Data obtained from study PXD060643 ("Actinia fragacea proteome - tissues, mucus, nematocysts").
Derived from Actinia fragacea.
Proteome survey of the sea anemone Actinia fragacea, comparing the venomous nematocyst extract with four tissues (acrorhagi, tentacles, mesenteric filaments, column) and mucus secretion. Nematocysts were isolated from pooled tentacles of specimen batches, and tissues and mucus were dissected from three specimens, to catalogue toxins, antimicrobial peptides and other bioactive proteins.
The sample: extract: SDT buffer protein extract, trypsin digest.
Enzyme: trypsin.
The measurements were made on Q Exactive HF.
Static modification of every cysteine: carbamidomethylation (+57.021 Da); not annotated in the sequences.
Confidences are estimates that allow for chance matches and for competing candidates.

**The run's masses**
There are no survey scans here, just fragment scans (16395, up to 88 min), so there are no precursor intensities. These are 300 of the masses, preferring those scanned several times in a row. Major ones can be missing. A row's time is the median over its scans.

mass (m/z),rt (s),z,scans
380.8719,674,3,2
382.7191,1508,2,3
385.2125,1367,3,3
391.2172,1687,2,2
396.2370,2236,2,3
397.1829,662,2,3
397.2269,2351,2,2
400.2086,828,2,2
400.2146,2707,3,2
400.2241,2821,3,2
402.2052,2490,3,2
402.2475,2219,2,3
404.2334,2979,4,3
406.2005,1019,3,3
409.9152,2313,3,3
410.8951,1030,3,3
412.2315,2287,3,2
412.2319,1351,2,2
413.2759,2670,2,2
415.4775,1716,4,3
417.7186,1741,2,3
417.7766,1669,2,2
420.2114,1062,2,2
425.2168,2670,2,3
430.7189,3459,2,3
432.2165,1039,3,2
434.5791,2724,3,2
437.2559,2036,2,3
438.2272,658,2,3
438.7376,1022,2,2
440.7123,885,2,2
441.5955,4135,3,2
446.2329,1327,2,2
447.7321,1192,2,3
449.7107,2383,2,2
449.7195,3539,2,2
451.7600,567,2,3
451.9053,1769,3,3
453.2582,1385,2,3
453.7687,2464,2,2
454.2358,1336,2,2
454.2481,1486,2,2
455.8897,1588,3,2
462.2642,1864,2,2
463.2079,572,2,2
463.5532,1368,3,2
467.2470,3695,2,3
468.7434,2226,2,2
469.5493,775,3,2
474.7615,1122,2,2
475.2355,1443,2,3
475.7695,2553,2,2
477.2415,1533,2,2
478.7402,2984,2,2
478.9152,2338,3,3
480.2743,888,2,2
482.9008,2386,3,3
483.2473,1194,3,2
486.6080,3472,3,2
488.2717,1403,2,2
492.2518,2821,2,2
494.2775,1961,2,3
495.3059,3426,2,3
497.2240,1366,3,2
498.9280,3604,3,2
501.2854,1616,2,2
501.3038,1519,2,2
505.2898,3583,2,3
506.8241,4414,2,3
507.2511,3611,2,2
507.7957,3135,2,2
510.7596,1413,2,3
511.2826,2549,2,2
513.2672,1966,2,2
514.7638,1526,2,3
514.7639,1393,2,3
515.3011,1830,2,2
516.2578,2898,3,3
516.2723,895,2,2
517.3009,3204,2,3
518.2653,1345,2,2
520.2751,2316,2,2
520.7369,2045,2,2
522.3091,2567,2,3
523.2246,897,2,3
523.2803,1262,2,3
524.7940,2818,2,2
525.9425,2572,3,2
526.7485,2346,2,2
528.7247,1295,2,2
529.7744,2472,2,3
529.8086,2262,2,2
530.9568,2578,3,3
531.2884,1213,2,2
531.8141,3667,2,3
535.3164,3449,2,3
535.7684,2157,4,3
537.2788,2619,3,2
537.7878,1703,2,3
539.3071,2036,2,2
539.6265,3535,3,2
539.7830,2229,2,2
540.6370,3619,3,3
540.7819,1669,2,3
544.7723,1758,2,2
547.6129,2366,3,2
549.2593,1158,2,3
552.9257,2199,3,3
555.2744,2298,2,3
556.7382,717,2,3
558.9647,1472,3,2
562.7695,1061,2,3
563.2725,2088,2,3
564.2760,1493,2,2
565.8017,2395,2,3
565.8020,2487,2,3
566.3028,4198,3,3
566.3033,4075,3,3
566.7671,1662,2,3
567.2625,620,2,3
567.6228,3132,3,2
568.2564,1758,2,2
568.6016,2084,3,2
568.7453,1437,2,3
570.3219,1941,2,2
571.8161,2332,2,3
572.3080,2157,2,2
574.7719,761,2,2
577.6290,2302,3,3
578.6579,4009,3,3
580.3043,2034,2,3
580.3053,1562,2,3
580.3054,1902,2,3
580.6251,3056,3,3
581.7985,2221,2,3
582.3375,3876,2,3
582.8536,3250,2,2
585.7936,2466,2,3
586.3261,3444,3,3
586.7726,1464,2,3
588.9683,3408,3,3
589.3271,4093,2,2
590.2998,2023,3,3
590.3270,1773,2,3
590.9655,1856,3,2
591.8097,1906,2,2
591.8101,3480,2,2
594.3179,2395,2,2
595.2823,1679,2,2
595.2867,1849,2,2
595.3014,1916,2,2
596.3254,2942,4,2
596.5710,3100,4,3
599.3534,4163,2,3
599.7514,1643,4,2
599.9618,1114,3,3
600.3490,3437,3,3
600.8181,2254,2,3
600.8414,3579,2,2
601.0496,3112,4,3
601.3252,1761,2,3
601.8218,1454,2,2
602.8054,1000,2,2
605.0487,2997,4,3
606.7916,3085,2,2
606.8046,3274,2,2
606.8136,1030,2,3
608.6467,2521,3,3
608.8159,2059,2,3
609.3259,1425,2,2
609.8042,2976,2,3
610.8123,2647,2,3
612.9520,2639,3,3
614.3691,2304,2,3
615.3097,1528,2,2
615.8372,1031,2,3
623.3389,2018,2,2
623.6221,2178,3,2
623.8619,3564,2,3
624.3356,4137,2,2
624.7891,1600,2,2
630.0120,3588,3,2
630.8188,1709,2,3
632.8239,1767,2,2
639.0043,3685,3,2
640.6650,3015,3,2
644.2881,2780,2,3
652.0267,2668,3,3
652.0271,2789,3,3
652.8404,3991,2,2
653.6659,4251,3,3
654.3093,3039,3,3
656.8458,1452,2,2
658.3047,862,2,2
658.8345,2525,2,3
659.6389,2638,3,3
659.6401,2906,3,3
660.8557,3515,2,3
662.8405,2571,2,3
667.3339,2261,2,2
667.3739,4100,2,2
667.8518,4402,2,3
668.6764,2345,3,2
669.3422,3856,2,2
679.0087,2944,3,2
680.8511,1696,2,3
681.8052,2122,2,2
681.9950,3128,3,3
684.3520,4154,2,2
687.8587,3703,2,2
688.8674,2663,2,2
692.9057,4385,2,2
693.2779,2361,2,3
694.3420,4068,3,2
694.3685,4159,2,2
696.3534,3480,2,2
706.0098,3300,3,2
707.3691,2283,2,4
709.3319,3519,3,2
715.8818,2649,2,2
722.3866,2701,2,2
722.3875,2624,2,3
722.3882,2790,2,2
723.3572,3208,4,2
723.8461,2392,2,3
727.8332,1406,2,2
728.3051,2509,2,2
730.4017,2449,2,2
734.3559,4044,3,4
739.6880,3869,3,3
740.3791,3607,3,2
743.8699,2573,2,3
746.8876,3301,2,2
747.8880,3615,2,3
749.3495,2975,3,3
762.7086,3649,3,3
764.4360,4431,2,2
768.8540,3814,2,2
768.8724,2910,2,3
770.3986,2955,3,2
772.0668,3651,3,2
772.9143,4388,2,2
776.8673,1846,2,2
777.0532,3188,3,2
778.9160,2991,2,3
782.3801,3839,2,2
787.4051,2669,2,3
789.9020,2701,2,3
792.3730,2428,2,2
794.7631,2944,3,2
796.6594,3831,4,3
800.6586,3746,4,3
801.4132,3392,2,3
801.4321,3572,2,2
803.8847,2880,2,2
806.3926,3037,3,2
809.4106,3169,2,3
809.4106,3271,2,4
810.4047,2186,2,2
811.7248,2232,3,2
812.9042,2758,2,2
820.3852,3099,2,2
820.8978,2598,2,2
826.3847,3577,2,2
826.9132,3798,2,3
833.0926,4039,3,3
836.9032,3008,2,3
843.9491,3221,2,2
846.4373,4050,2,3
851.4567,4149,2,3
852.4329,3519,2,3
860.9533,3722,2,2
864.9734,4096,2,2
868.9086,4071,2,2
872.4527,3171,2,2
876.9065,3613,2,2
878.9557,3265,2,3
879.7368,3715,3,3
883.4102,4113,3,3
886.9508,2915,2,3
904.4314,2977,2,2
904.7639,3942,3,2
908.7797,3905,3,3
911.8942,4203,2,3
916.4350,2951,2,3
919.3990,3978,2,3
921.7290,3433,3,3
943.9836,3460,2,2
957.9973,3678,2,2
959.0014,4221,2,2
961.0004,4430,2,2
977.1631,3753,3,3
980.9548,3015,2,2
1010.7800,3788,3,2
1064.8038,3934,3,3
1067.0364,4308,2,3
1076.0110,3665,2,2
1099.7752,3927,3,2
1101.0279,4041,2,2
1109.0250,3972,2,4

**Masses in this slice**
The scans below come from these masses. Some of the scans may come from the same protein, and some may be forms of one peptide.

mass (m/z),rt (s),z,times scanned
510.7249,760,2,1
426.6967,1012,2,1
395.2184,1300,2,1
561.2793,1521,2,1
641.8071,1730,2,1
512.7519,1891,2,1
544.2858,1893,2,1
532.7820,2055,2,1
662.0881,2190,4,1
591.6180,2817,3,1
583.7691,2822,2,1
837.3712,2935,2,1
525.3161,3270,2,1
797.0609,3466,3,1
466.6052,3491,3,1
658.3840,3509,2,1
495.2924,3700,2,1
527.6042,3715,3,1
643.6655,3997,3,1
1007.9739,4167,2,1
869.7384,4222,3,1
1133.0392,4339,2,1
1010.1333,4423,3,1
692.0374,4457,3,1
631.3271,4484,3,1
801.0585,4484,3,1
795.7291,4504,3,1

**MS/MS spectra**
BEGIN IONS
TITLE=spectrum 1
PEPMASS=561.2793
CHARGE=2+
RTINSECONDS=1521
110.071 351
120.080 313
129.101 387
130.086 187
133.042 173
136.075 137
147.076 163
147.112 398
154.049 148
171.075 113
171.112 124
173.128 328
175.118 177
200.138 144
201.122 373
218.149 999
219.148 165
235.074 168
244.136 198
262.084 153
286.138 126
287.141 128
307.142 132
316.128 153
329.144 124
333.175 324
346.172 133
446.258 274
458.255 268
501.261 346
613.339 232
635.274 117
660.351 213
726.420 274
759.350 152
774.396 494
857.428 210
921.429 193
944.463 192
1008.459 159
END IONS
Putative peptide: LSM[+15.9949]NVDLDAK 0.99
From: Endoplasmin-like (LOC116304863, A0A6P8IX34, Actinia tenebrosa)
Labelled peaks:
218.149,y(2)
774.396,y(7)
147.112,y(1)
129.101,y(1)-H2O
201.122,b(2)
173.128,a(2)
333.175,y(3)
446.258,y(4)
660.351,y(6)
857.428,y(8)-CH4SO
921.429,y(8)
944.463,y(9)-CH4SO
130.086,y(1)-NH3
235.074,internal SM[+15.9949]
1008.459,y(9)
262.084,internal M[+15.9949]N
200.138,y(2)-H2O
329.144,internal NVD

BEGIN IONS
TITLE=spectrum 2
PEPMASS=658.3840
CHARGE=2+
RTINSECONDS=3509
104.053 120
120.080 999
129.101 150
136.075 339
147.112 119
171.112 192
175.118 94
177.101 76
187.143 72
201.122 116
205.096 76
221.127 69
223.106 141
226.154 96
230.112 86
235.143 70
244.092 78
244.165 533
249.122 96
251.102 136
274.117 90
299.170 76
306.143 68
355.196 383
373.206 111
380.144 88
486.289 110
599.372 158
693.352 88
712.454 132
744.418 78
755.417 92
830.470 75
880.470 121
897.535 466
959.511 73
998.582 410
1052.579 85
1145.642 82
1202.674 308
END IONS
Putative peptide: IGFTGQLLIEPK 0.99
From: Xylose isomerase (LOC116290900, A0A6P8HMK7, Actinia tenebrosa)
Labelled peaks:
120.080,Imm-F
244.165,y(2)
897.535,y(8)
998.582,y(9)
355.196,y(3)-H2O
1202.674,y(11)
171.112,b(2)
599.372,y(5)
129.101,y(1)-H2O
712.454,y(6)
147.112,y(1)
373.206,y(3)
486.289,y(4)
249.122,internal FT
226.154,y(2)-H2O
1145.642,y(10)
177.101,internal GF-CO
299.170,internal GQL
205.096,internal GF
830.470,b(8)
221.127,internal FT-CO
306.143,internal GFT

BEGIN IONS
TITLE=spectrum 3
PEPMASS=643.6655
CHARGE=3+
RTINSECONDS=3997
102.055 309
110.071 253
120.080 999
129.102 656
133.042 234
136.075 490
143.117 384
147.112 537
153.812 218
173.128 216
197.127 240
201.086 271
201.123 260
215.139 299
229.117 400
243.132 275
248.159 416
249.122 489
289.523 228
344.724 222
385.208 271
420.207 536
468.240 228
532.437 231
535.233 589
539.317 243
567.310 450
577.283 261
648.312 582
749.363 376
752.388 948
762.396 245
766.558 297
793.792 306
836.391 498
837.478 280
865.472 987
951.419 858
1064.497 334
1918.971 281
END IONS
Putative peptide: VPEQIQGILDSTIDGDTK 0.99
From: Uncharacterized protein LOC116295421 (LOC116295421, A0A6P8HUV1, Actinia tenebrosa)
Labelled peaks:
865.472,b(8)
752.388,b(7)
951.419,y(9)
129.102,y(1)-H2O
535.233,y(5)
648.312,y(6)
147.112,y(1)
420.207,y(4)
836.391,y(8)
567.310,b(5)
248.159,y(2)
229.117,internal LD
749.363,y(7)
1064.497,y(10)
102.055,Imm-E
215.139,internal TI
837.478,a(8)
201.123,internal LD-CO
539.317,a(5)
197.127,b(2)
468.240,internal PEQI

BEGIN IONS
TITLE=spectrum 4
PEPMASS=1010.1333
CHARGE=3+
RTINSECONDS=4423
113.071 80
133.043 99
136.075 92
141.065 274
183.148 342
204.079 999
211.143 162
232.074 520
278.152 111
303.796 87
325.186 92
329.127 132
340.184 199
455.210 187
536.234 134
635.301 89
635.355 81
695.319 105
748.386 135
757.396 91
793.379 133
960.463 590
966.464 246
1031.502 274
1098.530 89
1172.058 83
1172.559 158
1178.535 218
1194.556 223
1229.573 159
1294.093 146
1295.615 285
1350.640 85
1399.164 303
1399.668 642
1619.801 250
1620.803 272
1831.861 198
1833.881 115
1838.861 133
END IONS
Putative peptide: CAPLEDFGGLHPDPNLTYAPDLVEEMK 0.90
From: phosphoglucomutase (alpha-D-glucose-1,6-bisphosphate-dependent) (LOC116307973, A0A6P8J8R7, Actinia tenebrosa)
Labelled peaks:
204.079,a(2)
1399.668,y(25)++ isotope
960.463,y(8)
232.074,b(2)
183.148,internal PL-CO
1399.164,y(25)++
1295.615,y(11)
1031.502,y(9)
1620.803,y(14) isotope
1619.801,y(14)
1194.556,y(10)
340.184,internal PLE
1831.861,y(16)
455.210,internal PLED
211.143,internal PL
1229.573,y(22)++
1172.559,y(21)++ isotope
1294.093,y(23)++
748.386,y(6)
536.234,y(4)
329.127,b(3)
278.152,y(2)
133.043,a(1)
136.075,Imm-Y
325.186,internal PNL
635.301,y(5)
1098.530,y(20)++
1350.640,y(24)++
1172.058,y(21)++

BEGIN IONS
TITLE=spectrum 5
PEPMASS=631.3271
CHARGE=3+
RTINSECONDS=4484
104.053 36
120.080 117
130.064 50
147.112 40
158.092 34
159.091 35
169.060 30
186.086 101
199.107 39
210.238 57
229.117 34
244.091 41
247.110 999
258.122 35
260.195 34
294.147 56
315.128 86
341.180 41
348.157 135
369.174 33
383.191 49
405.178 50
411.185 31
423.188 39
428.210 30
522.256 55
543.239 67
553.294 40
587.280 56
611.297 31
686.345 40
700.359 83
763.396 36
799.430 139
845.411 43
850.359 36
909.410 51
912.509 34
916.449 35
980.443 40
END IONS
Putative peptide: LPDGVAFVIANCLVEM[+15.9949]K 0.99
From: N-acetylgalactosamine kinase-like (LOC116295842, A0A6P8HWA6, Actinia tenebrosa)
Labelled peaks:
799.430,b(8)
120.080,Imm-F
700.359,b(7)
294.147,y(2)
587.280,internal PDGVAF
522.256,y(4)
909.410,y(7)
405.178,y(3)-H2O
383.191,b(4)
845.411,y(7)-CH4SO
147.112,y(1)
553.294,b(6)
980.443,y(8)
423.188,y(3)
104.053,Imm-M
916.449,y(8)-CH4SO
912.509,b(9)
369.174,internal PDGV

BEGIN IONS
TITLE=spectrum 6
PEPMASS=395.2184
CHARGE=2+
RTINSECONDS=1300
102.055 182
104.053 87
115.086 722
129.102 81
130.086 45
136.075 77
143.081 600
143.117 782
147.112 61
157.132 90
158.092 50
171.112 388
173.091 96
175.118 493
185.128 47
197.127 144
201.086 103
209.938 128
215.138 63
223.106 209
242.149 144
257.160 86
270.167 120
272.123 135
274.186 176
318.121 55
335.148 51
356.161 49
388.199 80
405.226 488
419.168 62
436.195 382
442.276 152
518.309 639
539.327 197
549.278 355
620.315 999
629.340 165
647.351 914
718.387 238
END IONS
Putative peptide: AAELMVR 0.99
From: Tropomodulin-1-like (LOC116299878, A0A6P8IEN3, Actinia tenebrosa)
Labelled peaks:
647.351,y(5)
115.086,a(2)
518.309,y(4)
143.081,b(2)
175.118,y(1)
405.226,y(3)
718.387,y(6)
102.055,Imm-E
274.186,y(2)
629.340,y(5)-H2O
272.123,b(3)
201.086,internal AE
173.091,internal AE-CO
104.053,Imm-M
257.160,y(2)-NH3
388.199,y(3)-NH3
158.092,y(1)-NH3

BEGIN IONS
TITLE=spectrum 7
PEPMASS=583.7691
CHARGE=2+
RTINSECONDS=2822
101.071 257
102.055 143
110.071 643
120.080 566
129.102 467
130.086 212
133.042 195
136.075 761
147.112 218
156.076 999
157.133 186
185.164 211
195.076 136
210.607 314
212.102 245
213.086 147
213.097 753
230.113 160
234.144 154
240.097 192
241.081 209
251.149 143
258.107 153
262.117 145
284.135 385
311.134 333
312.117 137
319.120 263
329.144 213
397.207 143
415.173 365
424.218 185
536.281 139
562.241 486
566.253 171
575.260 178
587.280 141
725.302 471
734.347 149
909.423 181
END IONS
Putative peptide: QEAIYFMAGH 0.99
From: Endoplasmin-like (LOC116304863, A0A6P8IX34, Actinia tenebrosa)
Labelled peaks:
156.076,y(1)
136.075,Imm-Y
213.097,y(2)
110.071,Imm-H
120.080,Imm-F
562.241,y(5)
725.302,y(6)
284.135,y(3)
415.173,y(4)
311.134,b(3)-H2O
101.071,a(1)
329.144,b(3)
241.081,b(2)-NH3
240.097,b(2)-H2O
424.218,b(4)-H2O
909.423,y(8)
230.113,a(2)
258.107,b(2)
734.347,b(6)-H2O
102.055,Imm-E
587.280,b(5)-H2O
312.117,b(3)-NH3

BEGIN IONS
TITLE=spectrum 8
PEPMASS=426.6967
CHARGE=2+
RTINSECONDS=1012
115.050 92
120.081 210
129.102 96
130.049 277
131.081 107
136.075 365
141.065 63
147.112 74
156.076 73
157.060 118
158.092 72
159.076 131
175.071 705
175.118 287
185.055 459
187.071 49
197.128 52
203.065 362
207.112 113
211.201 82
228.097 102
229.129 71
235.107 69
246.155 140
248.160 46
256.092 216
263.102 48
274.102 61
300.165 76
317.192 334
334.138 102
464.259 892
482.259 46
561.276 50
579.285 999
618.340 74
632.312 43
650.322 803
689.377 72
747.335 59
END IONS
Putative peptide: DSADFAAR 0.99
From: Endoplasmin-like (LOC116304863, A0A6P8IX34, Actinia tenebrosa)
Labelled peaks:
579.285,y(5)
464.259,y(4)
650.322,y(6)
175.071,a(2)
185.055,b(2)-H2O
203.065,b(2)
317.192,y(3)
175.118,y(1)
256.092,b(3)-H2O
120.081,Imm-F
246.155,y(2)
159.076,internal SA
131.081,internal SA-CO
334.138,internal ADF
300.165,y(3)-NH3
158.092,y(1)-NH3
229.129,y(2)-NH3
235.107,internal DF-CO
141.065,internal SA-H2O
274.102,b(3)
561.276,y(5)-H2O
187.071,internal AD
263.102,internal DF
632.312,y(6)-H2O

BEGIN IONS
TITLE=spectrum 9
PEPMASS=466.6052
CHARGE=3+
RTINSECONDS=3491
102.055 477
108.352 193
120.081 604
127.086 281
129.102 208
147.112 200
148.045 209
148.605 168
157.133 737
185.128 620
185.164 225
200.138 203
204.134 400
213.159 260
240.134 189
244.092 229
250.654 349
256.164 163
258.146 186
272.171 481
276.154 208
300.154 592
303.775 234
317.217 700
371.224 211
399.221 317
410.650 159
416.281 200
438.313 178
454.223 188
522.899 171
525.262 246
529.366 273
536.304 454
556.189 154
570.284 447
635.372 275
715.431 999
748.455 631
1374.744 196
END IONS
Putative peptide: IAAANEIGELVIGK 0.99
From: phosphoglucomutase (alpha-D-glucose-1,6-bisphosphate-dependent) (LOC116307973, A0A6P8J8R7, Actinia tenebrosa)
Labelled peaks:
715.431,y(7)
157.133,a(2)
317.217,y(3)
185.128,b(2)
300.154,internal EIG
102.055,Imm-E
536.304,y(10)++
570.284,b(6)
204.134,y(2)
399.221,internal GELV
529.366,y(5)
129.102,y(1)-H2O
416.281,y(4)
147.112,y(1)
256.164,b(3)

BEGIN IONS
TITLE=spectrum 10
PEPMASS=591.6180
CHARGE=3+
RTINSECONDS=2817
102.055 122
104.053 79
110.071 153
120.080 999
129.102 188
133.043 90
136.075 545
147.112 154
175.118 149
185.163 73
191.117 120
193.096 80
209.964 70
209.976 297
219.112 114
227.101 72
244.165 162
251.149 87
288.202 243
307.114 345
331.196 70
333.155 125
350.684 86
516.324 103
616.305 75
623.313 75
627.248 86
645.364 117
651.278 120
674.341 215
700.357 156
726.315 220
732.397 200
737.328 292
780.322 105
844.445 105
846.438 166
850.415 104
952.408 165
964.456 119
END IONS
Putative peptide: RVFITDNFEEMM[+15.9949]PK 0.50; RVFITDNFEEM[+15.9949]MPK 0.45
Localization is not certain.
From: Endoplasmin-like (LOC116304863, A0A6P8IX34, Actinia tenebrosa)
Labelled peaks (best match):
120.080,Imm-F
732.397,b(6)
129.102,y(1)-H2O
846.438,b(7)
244.165,y(2)
147.112,y(1)
102.055,Imm-E
651.278,y(5)
780.322,y(6)
516.324,b(4)
104.053,Imm-M

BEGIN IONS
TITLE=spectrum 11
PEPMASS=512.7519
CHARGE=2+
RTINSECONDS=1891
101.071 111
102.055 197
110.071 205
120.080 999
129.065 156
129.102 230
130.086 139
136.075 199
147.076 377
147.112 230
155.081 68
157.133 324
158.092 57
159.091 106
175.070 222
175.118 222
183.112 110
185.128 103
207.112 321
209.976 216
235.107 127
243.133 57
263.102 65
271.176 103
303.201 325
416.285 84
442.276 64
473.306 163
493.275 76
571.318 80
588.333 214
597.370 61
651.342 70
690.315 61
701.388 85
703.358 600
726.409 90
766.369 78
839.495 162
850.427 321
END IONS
Putative peptide: SSFDDGIGVK 0.99
From: Xylose isomerase (LOC116290900, A0A6P8HMK7, Actinia tenebrosa)
Labelled peaks:
120.080,Imm-F
703.358,y(7)
147.076,a(2)
303.201,y(3)
207.112,internal SF-CO
850.427,y(8)
147.112,y(1)
129.102,y(1)-H2O
175.070,b(2)
588.333,y(6)
473.306,y(5)
130.086,y(1)-NH3
235.107,internal SF
416.285,y(4)
263.102,internal FD

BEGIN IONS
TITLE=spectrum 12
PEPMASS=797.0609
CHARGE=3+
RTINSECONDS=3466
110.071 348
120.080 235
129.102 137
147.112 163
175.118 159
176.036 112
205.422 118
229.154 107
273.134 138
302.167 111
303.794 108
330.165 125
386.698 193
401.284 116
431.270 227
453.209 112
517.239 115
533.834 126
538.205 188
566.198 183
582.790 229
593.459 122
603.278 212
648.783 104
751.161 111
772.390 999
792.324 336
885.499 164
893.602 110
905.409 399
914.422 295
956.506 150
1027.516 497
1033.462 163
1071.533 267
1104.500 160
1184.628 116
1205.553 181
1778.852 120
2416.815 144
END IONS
Putative peptide: HYTENFIQATLDAIPEDQRK 0.99
From: phosphoglucomutase (alpha-D-glucose-1,6-bisphosphate-dependent) (LOC116307973, A0A6P8J8R7, Actinia tenebrosa)
Labelled peaks:
772.390,y(6)
905.409,b(7)
110.071,Imm-H
792.324,b(6)
1071.533,y(9)
120.080,Imm-F
431.270,y(3)
603.278,b(10)++
386.698,y(6)++
1205.553,b(10)
1033.462,b(8)
147.112,y(1)
1104.500,b(9)
956.506,y(8)
273.134,a(2)
129.102,y(1)-H2O
330.165,internal TLD
1184.628,y(10)
517.239,b(8)++
453.209,b(7)++

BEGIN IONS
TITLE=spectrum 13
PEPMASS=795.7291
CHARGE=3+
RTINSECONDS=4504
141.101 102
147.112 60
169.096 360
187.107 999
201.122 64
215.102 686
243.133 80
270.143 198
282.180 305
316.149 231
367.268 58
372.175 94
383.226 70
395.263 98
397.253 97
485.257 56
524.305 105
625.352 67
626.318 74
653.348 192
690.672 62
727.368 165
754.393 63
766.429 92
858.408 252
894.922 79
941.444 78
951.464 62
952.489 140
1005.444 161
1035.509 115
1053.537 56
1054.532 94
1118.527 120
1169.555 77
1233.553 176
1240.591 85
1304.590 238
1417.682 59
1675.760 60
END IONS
Putative peptide: DVTPAILEEIADLM[+15.9949]MTNDHLK 0.95
From: Tropomodulin-1-like (LOC116299878, A0A6P8IEN3, Actinia tenebrosa)
Labelled peaks:
187.107,a(2)
215.102,b(2)
169.096,internal PA
282.180,internal PAI
858.408,y(7)
1304.590,y(11)
316.149,b(3)
270.143,internal TPA
653.348,internal PAILEE
1233.553,y(10)
727.368,y(6)
1005.444,y(8)
1118.527,y(9)
1035.509,y(18)++
524.305,internal PAILE
141.101,internal PA-CO
395.263,internal PAIL
397.253,y(3)
372.175,internal LEE
1054.532,y(9)-CH4SO
1240.591,y(11)-CH4SO
243.133,internal LE
894.922,y(15)++
941.444,y(8)-CH4SO
1169.555,y(10)-CH4SO
626.318,y(5)
383.226,internal TPAI
201.122,internal VT
951.464,y(16)++
690.672,y(18)+++
1675.760,y(14)
147.112,y(1)
1417.682,y(12)
485.257,internal ILEE

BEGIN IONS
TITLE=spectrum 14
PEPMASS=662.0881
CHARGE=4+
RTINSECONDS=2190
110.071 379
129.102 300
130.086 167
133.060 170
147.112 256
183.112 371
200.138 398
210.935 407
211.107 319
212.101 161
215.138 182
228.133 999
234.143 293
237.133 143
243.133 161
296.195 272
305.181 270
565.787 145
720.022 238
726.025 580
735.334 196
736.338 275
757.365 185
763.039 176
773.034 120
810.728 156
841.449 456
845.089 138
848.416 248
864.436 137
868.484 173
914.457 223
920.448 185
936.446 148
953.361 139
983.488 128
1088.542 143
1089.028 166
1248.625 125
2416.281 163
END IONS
Putative peptide: LNIEPNHTTLAGHSYEHDIVVASK 0.90
From: Xylose isomerase (LOC116290900, A0A6P8HMK7, Actinia tenebrosa)
Labelled peaks:
228.133,b(2)
726.025,y(20)+++
200.138,a(2)
110.071,Imm-H
211.107,b(2)-NH3
129.102,y(1)-H2O
234.143,y(2)
305.181,y(3)
147.112,y(1)
914.457,y(17)++
215.138,internal TL
868.484,y(8)
130.086,y(1)-NH3
243.133,internal IE
212.101,internal PN
1088.542,y(20)++

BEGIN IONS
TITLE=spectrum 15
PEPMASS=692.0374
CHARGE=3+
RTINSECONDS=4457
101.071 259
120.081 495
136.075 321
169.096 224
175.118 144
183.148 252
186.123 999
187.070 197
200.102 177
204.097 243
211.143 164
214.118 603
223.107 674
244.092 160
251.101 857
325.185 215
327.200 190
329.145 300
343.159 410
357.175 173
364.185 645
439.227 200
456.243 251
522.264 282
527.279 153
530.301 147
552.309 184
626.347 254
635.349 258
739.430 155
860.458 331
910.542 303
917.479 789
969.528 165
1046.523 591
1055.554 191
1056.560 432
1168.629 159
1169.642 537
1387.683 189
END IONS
Putative peptide: SYLLPINNLEGPQLEFAR 0.99
From: Uncharacterized protein LOC116295421 (LOC116295421, A0A6P8HUV1, Actinia tenebrosa)
Labelled peaks:
251.101,b(2)
917.479,y(8)
223.107,a(2)
364.185,b(3)
1046.523,y(9)
120.081,Imm-F
860.458,y(7)
136.075,Imm-Y
522.264,y(4)
101.071,Imm-Q
635.349,y(5)
183.148,internal LP-CO
325.185,internal PIN
439.227,internal PINN
187.070,internal EG
1387.683,y(12)
552.309,internal PINNL
357.175,internal NLE
211.143,internal LP
175.118,y(1)

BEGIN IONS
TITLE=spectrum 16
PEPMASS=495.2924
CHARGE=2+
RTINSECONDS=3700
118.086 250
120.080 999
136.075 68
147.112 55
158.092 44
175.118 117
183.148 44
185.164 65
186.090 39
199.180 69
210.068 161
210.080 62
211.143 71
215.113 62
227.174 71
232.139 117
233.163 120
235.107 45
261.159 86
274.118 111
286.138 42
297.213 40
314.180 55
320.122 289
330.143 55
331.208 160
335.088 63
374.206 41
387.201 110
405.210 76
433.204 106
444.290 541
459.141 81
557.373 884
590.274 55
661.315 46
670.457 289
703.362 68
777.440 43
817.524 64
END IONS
Putative peptide: GDFLILVGR 0.99
From: Uncharacterized protein LOC116286320 (LOC116286320, A0A6P8GZW7, Actinia tenebrosa)
Labelled peaks:
120.080,Imm-F
557.373,y(5)
444.290,y(4)
320.122,b(3)
670.457,y(6)
331.208,y(3)
233.163,internal FL-CO
232.139,y(2)
175.118,y(1)
433.204,b(4)
261.159,internal FL
405.210,a(4)
227.174,internal LI
199.180,internal LI-CO
817.524,y(7)
215.113,y(2)-NH3
314.180,y(3)-NH3
158.092,y(1)-NH3

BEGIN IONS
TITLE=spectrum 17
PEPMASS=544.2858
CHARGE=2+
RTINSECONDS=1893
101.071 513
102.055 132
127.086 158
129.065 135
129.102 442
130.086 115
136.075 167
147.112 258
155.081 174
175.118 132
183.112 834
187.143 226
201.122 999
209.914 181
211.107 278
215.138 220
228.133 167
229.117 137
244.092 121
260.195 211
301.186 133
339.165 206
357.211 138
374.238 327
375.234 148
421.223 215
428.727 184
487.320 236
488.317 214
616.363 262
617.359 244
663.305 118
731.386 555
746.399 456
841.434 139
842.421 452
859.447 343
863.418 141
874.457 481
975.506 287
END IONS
Putative peptide: EVQDELNLK 0.99
From: N-acetylgalactosamine kinase-like (LOC116295842, A0A6P8HWA6, Actinia tenebrosa)
Labelled peaks:
201.122,a(2)
731.386,y(6)
101.071,Imm-Q
842.421,y(7)-NH3
129.102,y(1)-H2O
859.447,y(7)
374.238,y(3)
211.107,b(2)-H2O
616.363,y(5)
147.112,y(1)
487.320,y(4)
421.223,y(7)-H2O++
260.195,y(2)
339.165,b(3)-H2O
228.133,internal VQ
841.434,y(7)-H2O
357.211,y(3)-NH3
229.117,b(2)
102.055,a(1)
244.092,internal QD
130.086,y(1)-NH3

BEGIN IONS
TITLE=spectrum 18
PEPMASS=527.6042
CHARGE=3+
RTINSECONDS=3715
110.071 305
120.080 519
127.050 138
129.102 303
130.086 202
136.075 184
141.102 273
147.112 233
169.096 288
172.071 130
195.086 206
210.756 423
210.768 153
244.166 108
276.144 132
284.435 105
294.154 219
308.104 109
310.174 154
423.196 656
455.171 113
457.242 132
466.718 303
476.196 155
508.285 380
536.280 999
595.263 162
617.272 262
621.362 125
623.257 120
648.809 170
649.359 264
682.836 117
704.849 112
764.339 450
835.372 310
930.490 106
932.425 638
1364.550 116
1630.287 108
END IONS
Putative peptide: HGVELLPAFCFYK 0.99
From: Thioredoxin-like (LOC116301307, A0A6P8II32, Actinia tenebrosa)
Labelled peaks:
536.280,b(5)
423.196,b(4)
932.425,y(7)
120.080,Imm-F
764.339,y(5)
508.285,a(5)
835.372,y(6)
110.071,Imm-H
129.102,y(1)-H2O
466.718,y(7)++
169.096,internal PA
141.102,internal PA-CO
649.359,b(6)
617.272,y(4)
147.112,y(1)
294.154,b(3)
195.086,b(2)
130.086,y(1)-NH3
136.075,Imm-Y
476.196,internal PAFC
310.174,y(2)
457.242,y(3)
276.144,b(3)-H2O
623.257,internal PAFCF
455.171,internal FCF
308.104,internal FC

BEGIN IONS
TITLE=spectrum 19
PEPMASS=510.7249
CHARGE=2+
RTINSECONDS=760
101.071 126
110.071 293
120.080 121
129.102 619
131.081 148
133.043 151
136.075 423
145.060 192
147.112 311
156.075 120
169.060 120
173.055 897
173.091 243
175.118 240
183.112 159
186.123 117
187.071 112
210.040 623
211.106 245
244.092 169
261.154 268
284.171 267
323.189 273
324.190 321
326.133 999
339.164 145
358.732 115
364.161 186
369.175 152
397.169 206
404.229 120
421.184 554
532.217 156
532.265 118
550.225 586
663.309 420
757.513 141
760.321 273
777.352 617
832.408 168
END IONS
Putative peptide: DGANLECGGK 0.99
From: Retinal dehydrogenase 1-like (LOC116308659, A0A6P8J5M4, Actinia tenebrosa)
Labelled peaks:
173.055,b(2)
129.102,y(1)-H2O
777.352,y(7)
550.225,y(5)
421.184,y(4)
663.309,y(6)
147.112,y(1)
760.321,y(7)-NH3
261.154,y(3)
145.060,a(2)
244.092,b(3)
532.217,y(5)-H2O
133.043,Imm-C(cam)
186.123,y(2)-H2O

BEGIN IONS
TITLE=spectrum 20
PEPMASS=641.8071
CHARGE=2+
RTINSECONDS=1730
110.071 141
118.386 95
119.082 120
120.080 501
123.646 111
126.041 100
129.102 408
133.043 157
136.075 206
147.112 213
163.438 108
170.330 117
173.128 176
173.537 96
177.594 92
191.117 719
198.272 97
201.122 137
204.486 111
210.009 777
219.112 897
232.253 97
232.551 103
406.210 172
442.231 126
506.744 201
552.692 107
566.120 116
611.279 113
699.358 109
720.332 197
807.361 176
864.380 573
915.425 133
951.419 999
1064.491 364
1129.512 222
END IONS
Putative peptide: AFLSGSGEQAGMK 0.99
From: phosphoglucomutase (alpha-D-glucose-1,6-bisphosphate-dependent) (LOC116307973, A0A6P8J8R7, Actinia tenebrosa)
Labelled peaks:
951.419,y(10)
219.112,b(2)
191.117,a(2)
864.380,y(9)
120.080,Imm-F
129.102,y(1)-H2O
1064.491,y(11)
147.112,y(1)
720.332,y(7)
807.361,y(8)
173.128,internal LS-CO
406.210,y(4)
201.122,internal LS

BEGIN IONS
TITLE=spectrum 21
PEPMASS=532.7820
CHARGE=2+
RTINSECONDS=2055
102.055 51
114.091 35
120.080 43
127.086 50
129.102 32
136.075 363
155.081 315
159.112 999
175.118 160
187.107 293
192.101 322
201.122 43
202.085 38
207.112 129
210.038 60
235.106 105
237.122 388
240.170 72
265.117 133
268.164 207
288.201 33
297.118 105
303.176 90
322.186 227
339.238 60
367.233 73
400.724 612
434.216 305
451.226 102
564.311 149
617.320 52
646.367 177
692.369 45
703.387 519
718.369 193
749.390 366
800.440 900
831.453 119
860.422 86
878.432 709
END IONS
Putative peptide: YTPGIVMGAR 0.99
From: Tropomodulin-1-like (LOC116299878, A0A6P8IEN3, Actinia tenebrosa)
Labelled peaks:
800.440,y(8)
400.724,y(8)++
703.387,y(7)
237.122,a(2)
136.075,Imm-Y
155.081,internal PG
434.216,y(4)
268.164,internal PGI
646.367,y(6)
175.118,y(1)
265.117,b(2)
303.176,y(3)
367.233,internal PGIV
127.086,internal PG-CO

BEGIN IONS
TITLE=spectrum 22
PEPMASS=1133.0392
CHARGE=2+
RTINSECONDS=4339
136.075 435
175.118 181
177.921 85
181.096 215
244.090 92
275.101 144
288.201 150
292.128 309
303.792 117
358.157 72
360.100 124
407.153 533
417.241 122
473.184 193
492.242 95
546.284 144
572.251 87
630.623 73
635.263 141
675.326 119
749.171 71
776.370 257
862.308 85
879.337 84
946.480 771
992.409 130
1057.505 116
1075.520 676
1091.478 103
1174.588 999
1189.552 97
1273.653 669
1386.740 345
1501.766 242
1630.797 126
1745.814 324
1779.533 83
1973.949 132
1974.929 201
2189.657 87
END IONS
Putative peptide: YQDIDEDLVIEGLTEDEIR 0.40; YQDIDEDLIVEGLTEDEIR 0.30
The peaks leave doubt about the order of one residue pair.
Labelled peaks (best match):
1174.588,y(10)
1273.653,y(11)
407.153,b(3)
136.075,Imm-Y
1386.740,y(12)
292.128,b(2)
1501.766,y(13)
473.184,internal DIDE
175.118,y(1)
288.201,y(2)
275.101,b(2)-NH3
635.263,b(5)
1973.949,y(17)
992.409,b(8)
1630.797,y(14)
360.100,internal DED
417.241,y(3)
1091.478,b(9)
244.090,internal QD
862.308,b(7)-NH3
879.337,b(7)
358.157,internal IDE

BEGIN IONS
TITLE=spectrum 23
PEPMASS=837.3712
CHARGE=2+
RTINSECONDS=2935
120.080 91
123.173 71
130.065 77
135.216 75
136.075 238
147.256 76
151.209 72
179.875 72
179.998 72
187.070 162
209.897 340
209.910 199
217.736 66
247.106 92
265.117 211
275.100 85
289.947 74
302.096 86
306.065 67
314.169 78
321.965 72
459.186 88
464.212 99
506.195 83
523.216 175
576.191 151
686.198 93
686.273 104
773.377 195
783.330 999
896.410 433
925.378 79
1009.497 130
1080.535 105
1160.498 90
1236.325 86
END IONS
Putative peptide: EYGEDALLPYCESK 0.90
From: Retinal dehydrogenase 1-like (LOC116308659, A0A6P8J5M4, Actinia tenebrosa)
Labelled peaks:
783.330,y(6)
896.410,y(7)
136.075,Imm-Y
265.117,a(2)
523.216,y(4)
187.070,internal GE
576.191,b(5)-H2O
1009.497,y(8)
1080.535,y(9)
686.273,y(5)
302.096,internal GED
275.100,b(2)-H2O

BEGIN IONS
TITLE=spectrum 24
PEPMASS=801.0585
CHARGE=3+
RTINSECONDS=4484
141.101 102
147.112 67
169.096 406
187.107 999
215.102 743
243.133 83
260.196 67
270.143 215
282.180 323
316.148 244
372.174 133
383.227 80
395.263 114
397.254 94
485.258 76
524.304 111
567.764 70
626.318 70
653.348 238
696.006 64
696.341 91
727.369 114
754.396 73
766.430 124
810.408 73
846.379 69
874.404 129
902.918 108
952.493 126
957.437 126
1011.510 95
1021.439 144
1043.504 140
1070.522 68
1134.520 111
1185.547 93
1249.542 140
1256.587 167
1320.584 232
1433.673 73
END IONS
Against scan 13, the neutral mass is about 15.99 Da heavier. Recurring here: scan 13's b(2), b(3), y(1), y(3), y(5) and y(6). Shifted by that mass: scan 13's y(7) to 874.404, y(8) to 1021.439, y(9) to 1134.520, y(10) to 1249.542, y(11) to 1320.584.
Putative peptide: DVTPAILEEIADLM[+15.9949]M[+15.9949]TNDHLK 0.99
From: Tropomodulin-1-like (LOC116299878, A0A6P8IEN3, Actinia tenebrosa)
Labelled peaks:
187.107,a(2)
215.102,b(2)
169.096,internal PA
282.180,internal PAI
316.148,b(3)
653.348,internal PAILEE
1320.584,y(11)
270.143,internal TPA
1256.587,y(11)-CH4SO
1021.439,y(8)
1043.504,y(18)++
1249.542,y(10)
372.174,internal LEE
874.404,y(7)
957.437,y(8)-CH4SO
727.369,y(6)
395.263,internal PAIL
1134.520,y(9)
524.304,internal PAILE
902.918,y(15)++
141.101,internal PA-CO
1011.510,y(18)-CH4SO++
397.254,y(3)
1185.547,y(10)-CH4SO
696.341,y(18)+++ isotope
243.133,internal LE
383.227,internal TPAI
485.258,internal ILEE
1433.673,y(12)
810.408,y(7)-CH4SO
626.318,y(5)
567.764,y(9)++
846.379,y(14)++
1070.522,y(9)-CH4SO
147.112,y(1)
260.196,y(2)
696.006,y(18)+++

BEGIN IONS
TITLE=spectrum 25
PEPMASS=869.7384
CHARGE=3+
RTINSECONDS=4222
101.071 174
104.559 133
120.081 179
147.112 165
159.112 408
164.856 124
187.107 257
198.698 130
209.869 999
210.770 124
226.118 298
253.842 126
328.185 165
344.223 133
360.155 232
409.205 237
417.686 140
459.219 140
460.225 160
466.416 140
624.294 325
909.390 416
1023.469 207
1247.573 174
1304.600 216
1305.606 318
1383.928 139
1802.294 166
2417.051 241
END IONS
Putative peptide: SVGNPFDVMVEQGPQIDQEQFDK 0.90
From: Retinal dehydrogenase 1-like (LOC116308659, A0A6P8J5M4, Actinia tenebrosa)
Labelled peaks:
909.390,y(7)
159.112,a(2)
624.294,y(10)++
1305.606,y(11) isotope
226.118,b(3)-H2O
187.107,b(2)
409.205,y(3)
360.155,internal PFD
1304.600,y(11)
120.081,Imm-F
1247.573,y(10)
101.071,Imm-Q
147.112,y(1)
459.219,internal PFDV

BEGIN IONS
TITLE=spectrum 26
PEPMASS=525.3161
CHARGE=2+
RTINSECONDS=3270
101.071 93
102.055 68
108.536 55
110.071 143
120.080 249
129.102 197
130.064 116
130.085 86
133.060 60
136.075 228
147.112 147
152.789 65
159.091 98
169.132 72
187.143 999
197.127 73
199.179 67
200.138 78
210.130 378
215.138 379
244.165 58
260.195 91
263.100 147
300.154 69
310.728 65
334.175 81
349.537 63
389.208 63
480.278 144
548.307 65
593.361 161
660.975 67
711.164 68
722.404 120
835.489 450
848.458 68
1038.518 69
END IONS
Putative peptide: TILEIGYLK 0.99
From: Uncharacterized nucleolar protein C2C4.08-like (LOC116306413, A0A6P8J2M6, Actinia tenebrosa)
Labelled peaks:
187.143,a(2)
835.489,y(7)
215.138,b(2)
136.075,Imm-Y
129.102,y(1)-H2O
593.361,y(5)
147.112,y(1)
480.278,y(4)
722.404,y(6)
260.195,y(2)
130.085,y(1)-NH3
334.175,internal IGY
197.127,b(2)-H2O
300.154,internal EIG
102.055,Imm-E

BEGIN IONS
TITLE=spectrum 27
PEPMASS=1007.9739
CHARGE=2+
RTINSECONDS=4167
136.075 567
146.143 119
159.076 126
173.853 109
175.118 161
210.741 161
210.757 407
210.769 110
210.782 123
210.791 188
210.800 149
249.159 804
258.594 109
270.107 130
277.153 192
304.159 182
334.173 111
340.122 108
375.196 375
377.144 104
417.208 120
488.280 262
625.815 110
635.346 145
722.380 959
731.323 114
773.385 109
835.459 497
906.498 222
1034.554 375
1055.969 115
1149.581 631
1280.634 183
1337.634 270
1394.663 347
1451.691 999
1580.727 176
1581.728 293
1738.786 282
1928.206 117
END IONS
Putative peptide: YIGTEGGGMDQAISFLAER 0.90
From: N-acetylgalactosamine kinase-like (LOC116295842, A0A6P8HWA6, Actinia tenebrosa)
Labelled peaks:
1451.691,y(14)
722.380,y(6)
249.159,a(2)
1149.581,y(10)
136.075,Imm-Y
835.459,y(7)
375.196,y(3)
1034.554,y(9)
1394.663,y(13)
1581.728,y(15) isotope
1738.786,y(17)
1337.634,y(12)
488.280,y(4)
906.498,y(8)
277.153,b(2)
1280.634,y(11)
304.159,y(2)
1580.727,y(15)
175.118,y(1)
635.346,y(5)
159.076,internal GT
417.208,b(4)-H2O
334.173,b(3)

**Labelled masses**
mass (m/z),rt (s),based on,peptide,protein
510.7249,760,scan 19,DGANLECGGK,Retinal dehydrogenase 1-like (A0A6P8J5M4)
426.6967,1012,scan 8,DSADFAAR,Endoplasmin-like (A0A6P8IX34)
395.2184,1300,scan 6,AAELMVR,Tropomodulin-1-like (A0A6P8IEN3)
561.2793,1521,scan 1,LSM[+15.9949]NVDLDAK,Endoplasmin-like (A0A6P8IX34)
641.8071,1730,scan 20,AFLSGSGEQAGMK,"phosphoglucomutase (alpha-D-glucose-1,6-bisphosphate-dependent) (A0A6P8J8R7)"
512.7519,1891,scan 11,SSFDDGIGVK,Xylose isomerase (A0A6P8HMK7)
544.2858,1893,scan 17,EVQDELNLK,N-acetylgalactosamine kinase-like (A0A6P8HWA6)
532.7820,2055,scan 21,YTPGIVMGAR,Tropomodulin-1-like (A0A6P8IEN3)
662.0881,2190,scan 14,LNIEPNHTTLAGHSYEHDIVVASK,Xylose isomerase (A0A6P8HMK7)
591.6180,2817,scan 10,RVFITDNFEEMM[+15.9949]PK (site uncertain),Endoplasmin-like (A0A6P8IX34)
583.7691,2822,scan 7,QEAIYFMAGH,Endoplasmin-like (A0A6P8IX34)
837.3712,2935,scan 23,EYGEDALLPYCESK,Retinal dehydrogenase 1-like (A0A6P8J5M4)
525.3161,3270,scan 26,TILEIGYLK,Uncharacterized nucleolar protein C2C4.08-like (A0A6P8J2M6)
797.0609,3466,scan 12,HYTENFIQATLDAIPEDQRK,"phosphoglucomutase (alpha-D-glucose-1,6-bisphosphate-dependent) (A0A6P8J8R7)"
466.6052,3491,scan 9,IAAANEIGELVIGK,"phosphoglucomutase (alpha-D-glucose-1,6-bisphosphate-dependent) (A0A6P8J8R7)"
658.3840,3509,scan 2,IGFTGQLLIEPK,Xylose isomerase (A0A6P8HMK7)
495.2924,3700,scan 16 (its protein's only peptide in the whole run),GDFLILVGR,Uncharacterized protein LOC116286320 (A0A6P8GZW7) (rests on one peptide)
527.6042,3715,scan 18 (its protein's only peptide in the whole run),HGVELLPAFCFYK,Thioredoxin-like (A0A6P8II32) (rests on one peptide)
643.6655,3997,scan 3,VPEQIQGILDSTIDGDTK,Uncharacterized protein LOC116295421 (A0A6P8HUV1)
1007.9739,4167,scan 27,YIGTEGGGMDQAISFLAER,N-acetylgalactosamine kinase-like (A0A6P8HWA6)
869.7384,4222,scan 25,SVGNPFDVMVEQGPQIDQEQFDK,Retinal dehydrogenase 1-like (A0A6P8J5M4)
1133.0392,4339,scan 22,YQDIDEDLVIEGLTEDEIR (only a guess),-
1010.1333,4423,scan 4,CAPLEDFGGLHPDPNLTYAPDLVEEMK,"phosphoglucomutase (alpha-D-glucose-1,6-bisphosphate-dependent) (A0A6P8J8R7)"
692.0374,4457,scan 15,SYLLPINNLEGPQLEFAR,Uncharacterized protein LOC116295421 (A0A6P8HUV1)
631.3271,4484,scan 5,LPDGVAFVIANCLVEM[+15.9949]K,N-acetylgalactosamine kinase-like (A0A6P8HWA6)
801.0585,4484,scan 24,DVTPAILEEIADLM[+15.9949]M[+15.9949]TNDHLK,Tropomodulin-1-like (A0A6P8IEN3)
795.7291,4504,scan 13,DVTPAILEEIADLM[+15.9949]MTNDHLK,Tropomodulin-1-like (A0A6P8IEN3)

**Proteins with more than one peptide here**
- Scans 1, 7, 8 and 10: 4 peptides of Endoplasmin-like (LOC116304863, A0A6P8IX34, Actinia tenebrosa). These scans cover residues 451-464, 571-580, 768-775 and 782-791 of its 859 residues.
- Scans 2, 11 and 14: 3 peptides of Xylose isomerase (LOC116290900, A0A6P8HMK7, Actinia tenebrosa). These scans cover residues 243-254, 285-308 and 408-417 of its 456 residues.
- Scans 3 and 15: 2 peptides of Uncharacterized protein LOC116295421 (LOC116295421, A0A6P8HUV1, Actinia tenebrosa). These scans cover residues 53-70 and 122-139 of its 142 residues.
- Scans 4, 9, 12 and 20: 4 peptides of phosphoglucomutase (alpha-D-glucose-1,6-bisphosphate-dependent) (LOC116307973, A0A6P8J8R7, Actinia tenebrosa). These scans cover residues 33-52, 76-89, 207-219 and 251-277 of its 566 residues.
- Scans 5, 17 and 27: 3 peptides of N-acetylgalactosamine kinase-like (LOC116295842, A0A6P8HWA6, Actinia tenebrosa). These scans cover residues 201-219, 237-253 and 292-300 of its 479 residues.
- Scans 6, 13, 21 and 24: 3 peptides of Tropomodulin-1-like (LOC116299878, A0A6P8IEN3, Actinia tenebrosa). These scans cover residues 167-176, 214-234 and 335-341 of its 389 residues.
- Scans 19, 23 and 25: 3 peptides of Retinal dehydrogenase 1-like (LOC116308659, A0A6P8J5M4, Actinia tenebrosa). These scans cover residues 325-347, 358-367 and 471-484 of its 495 residues.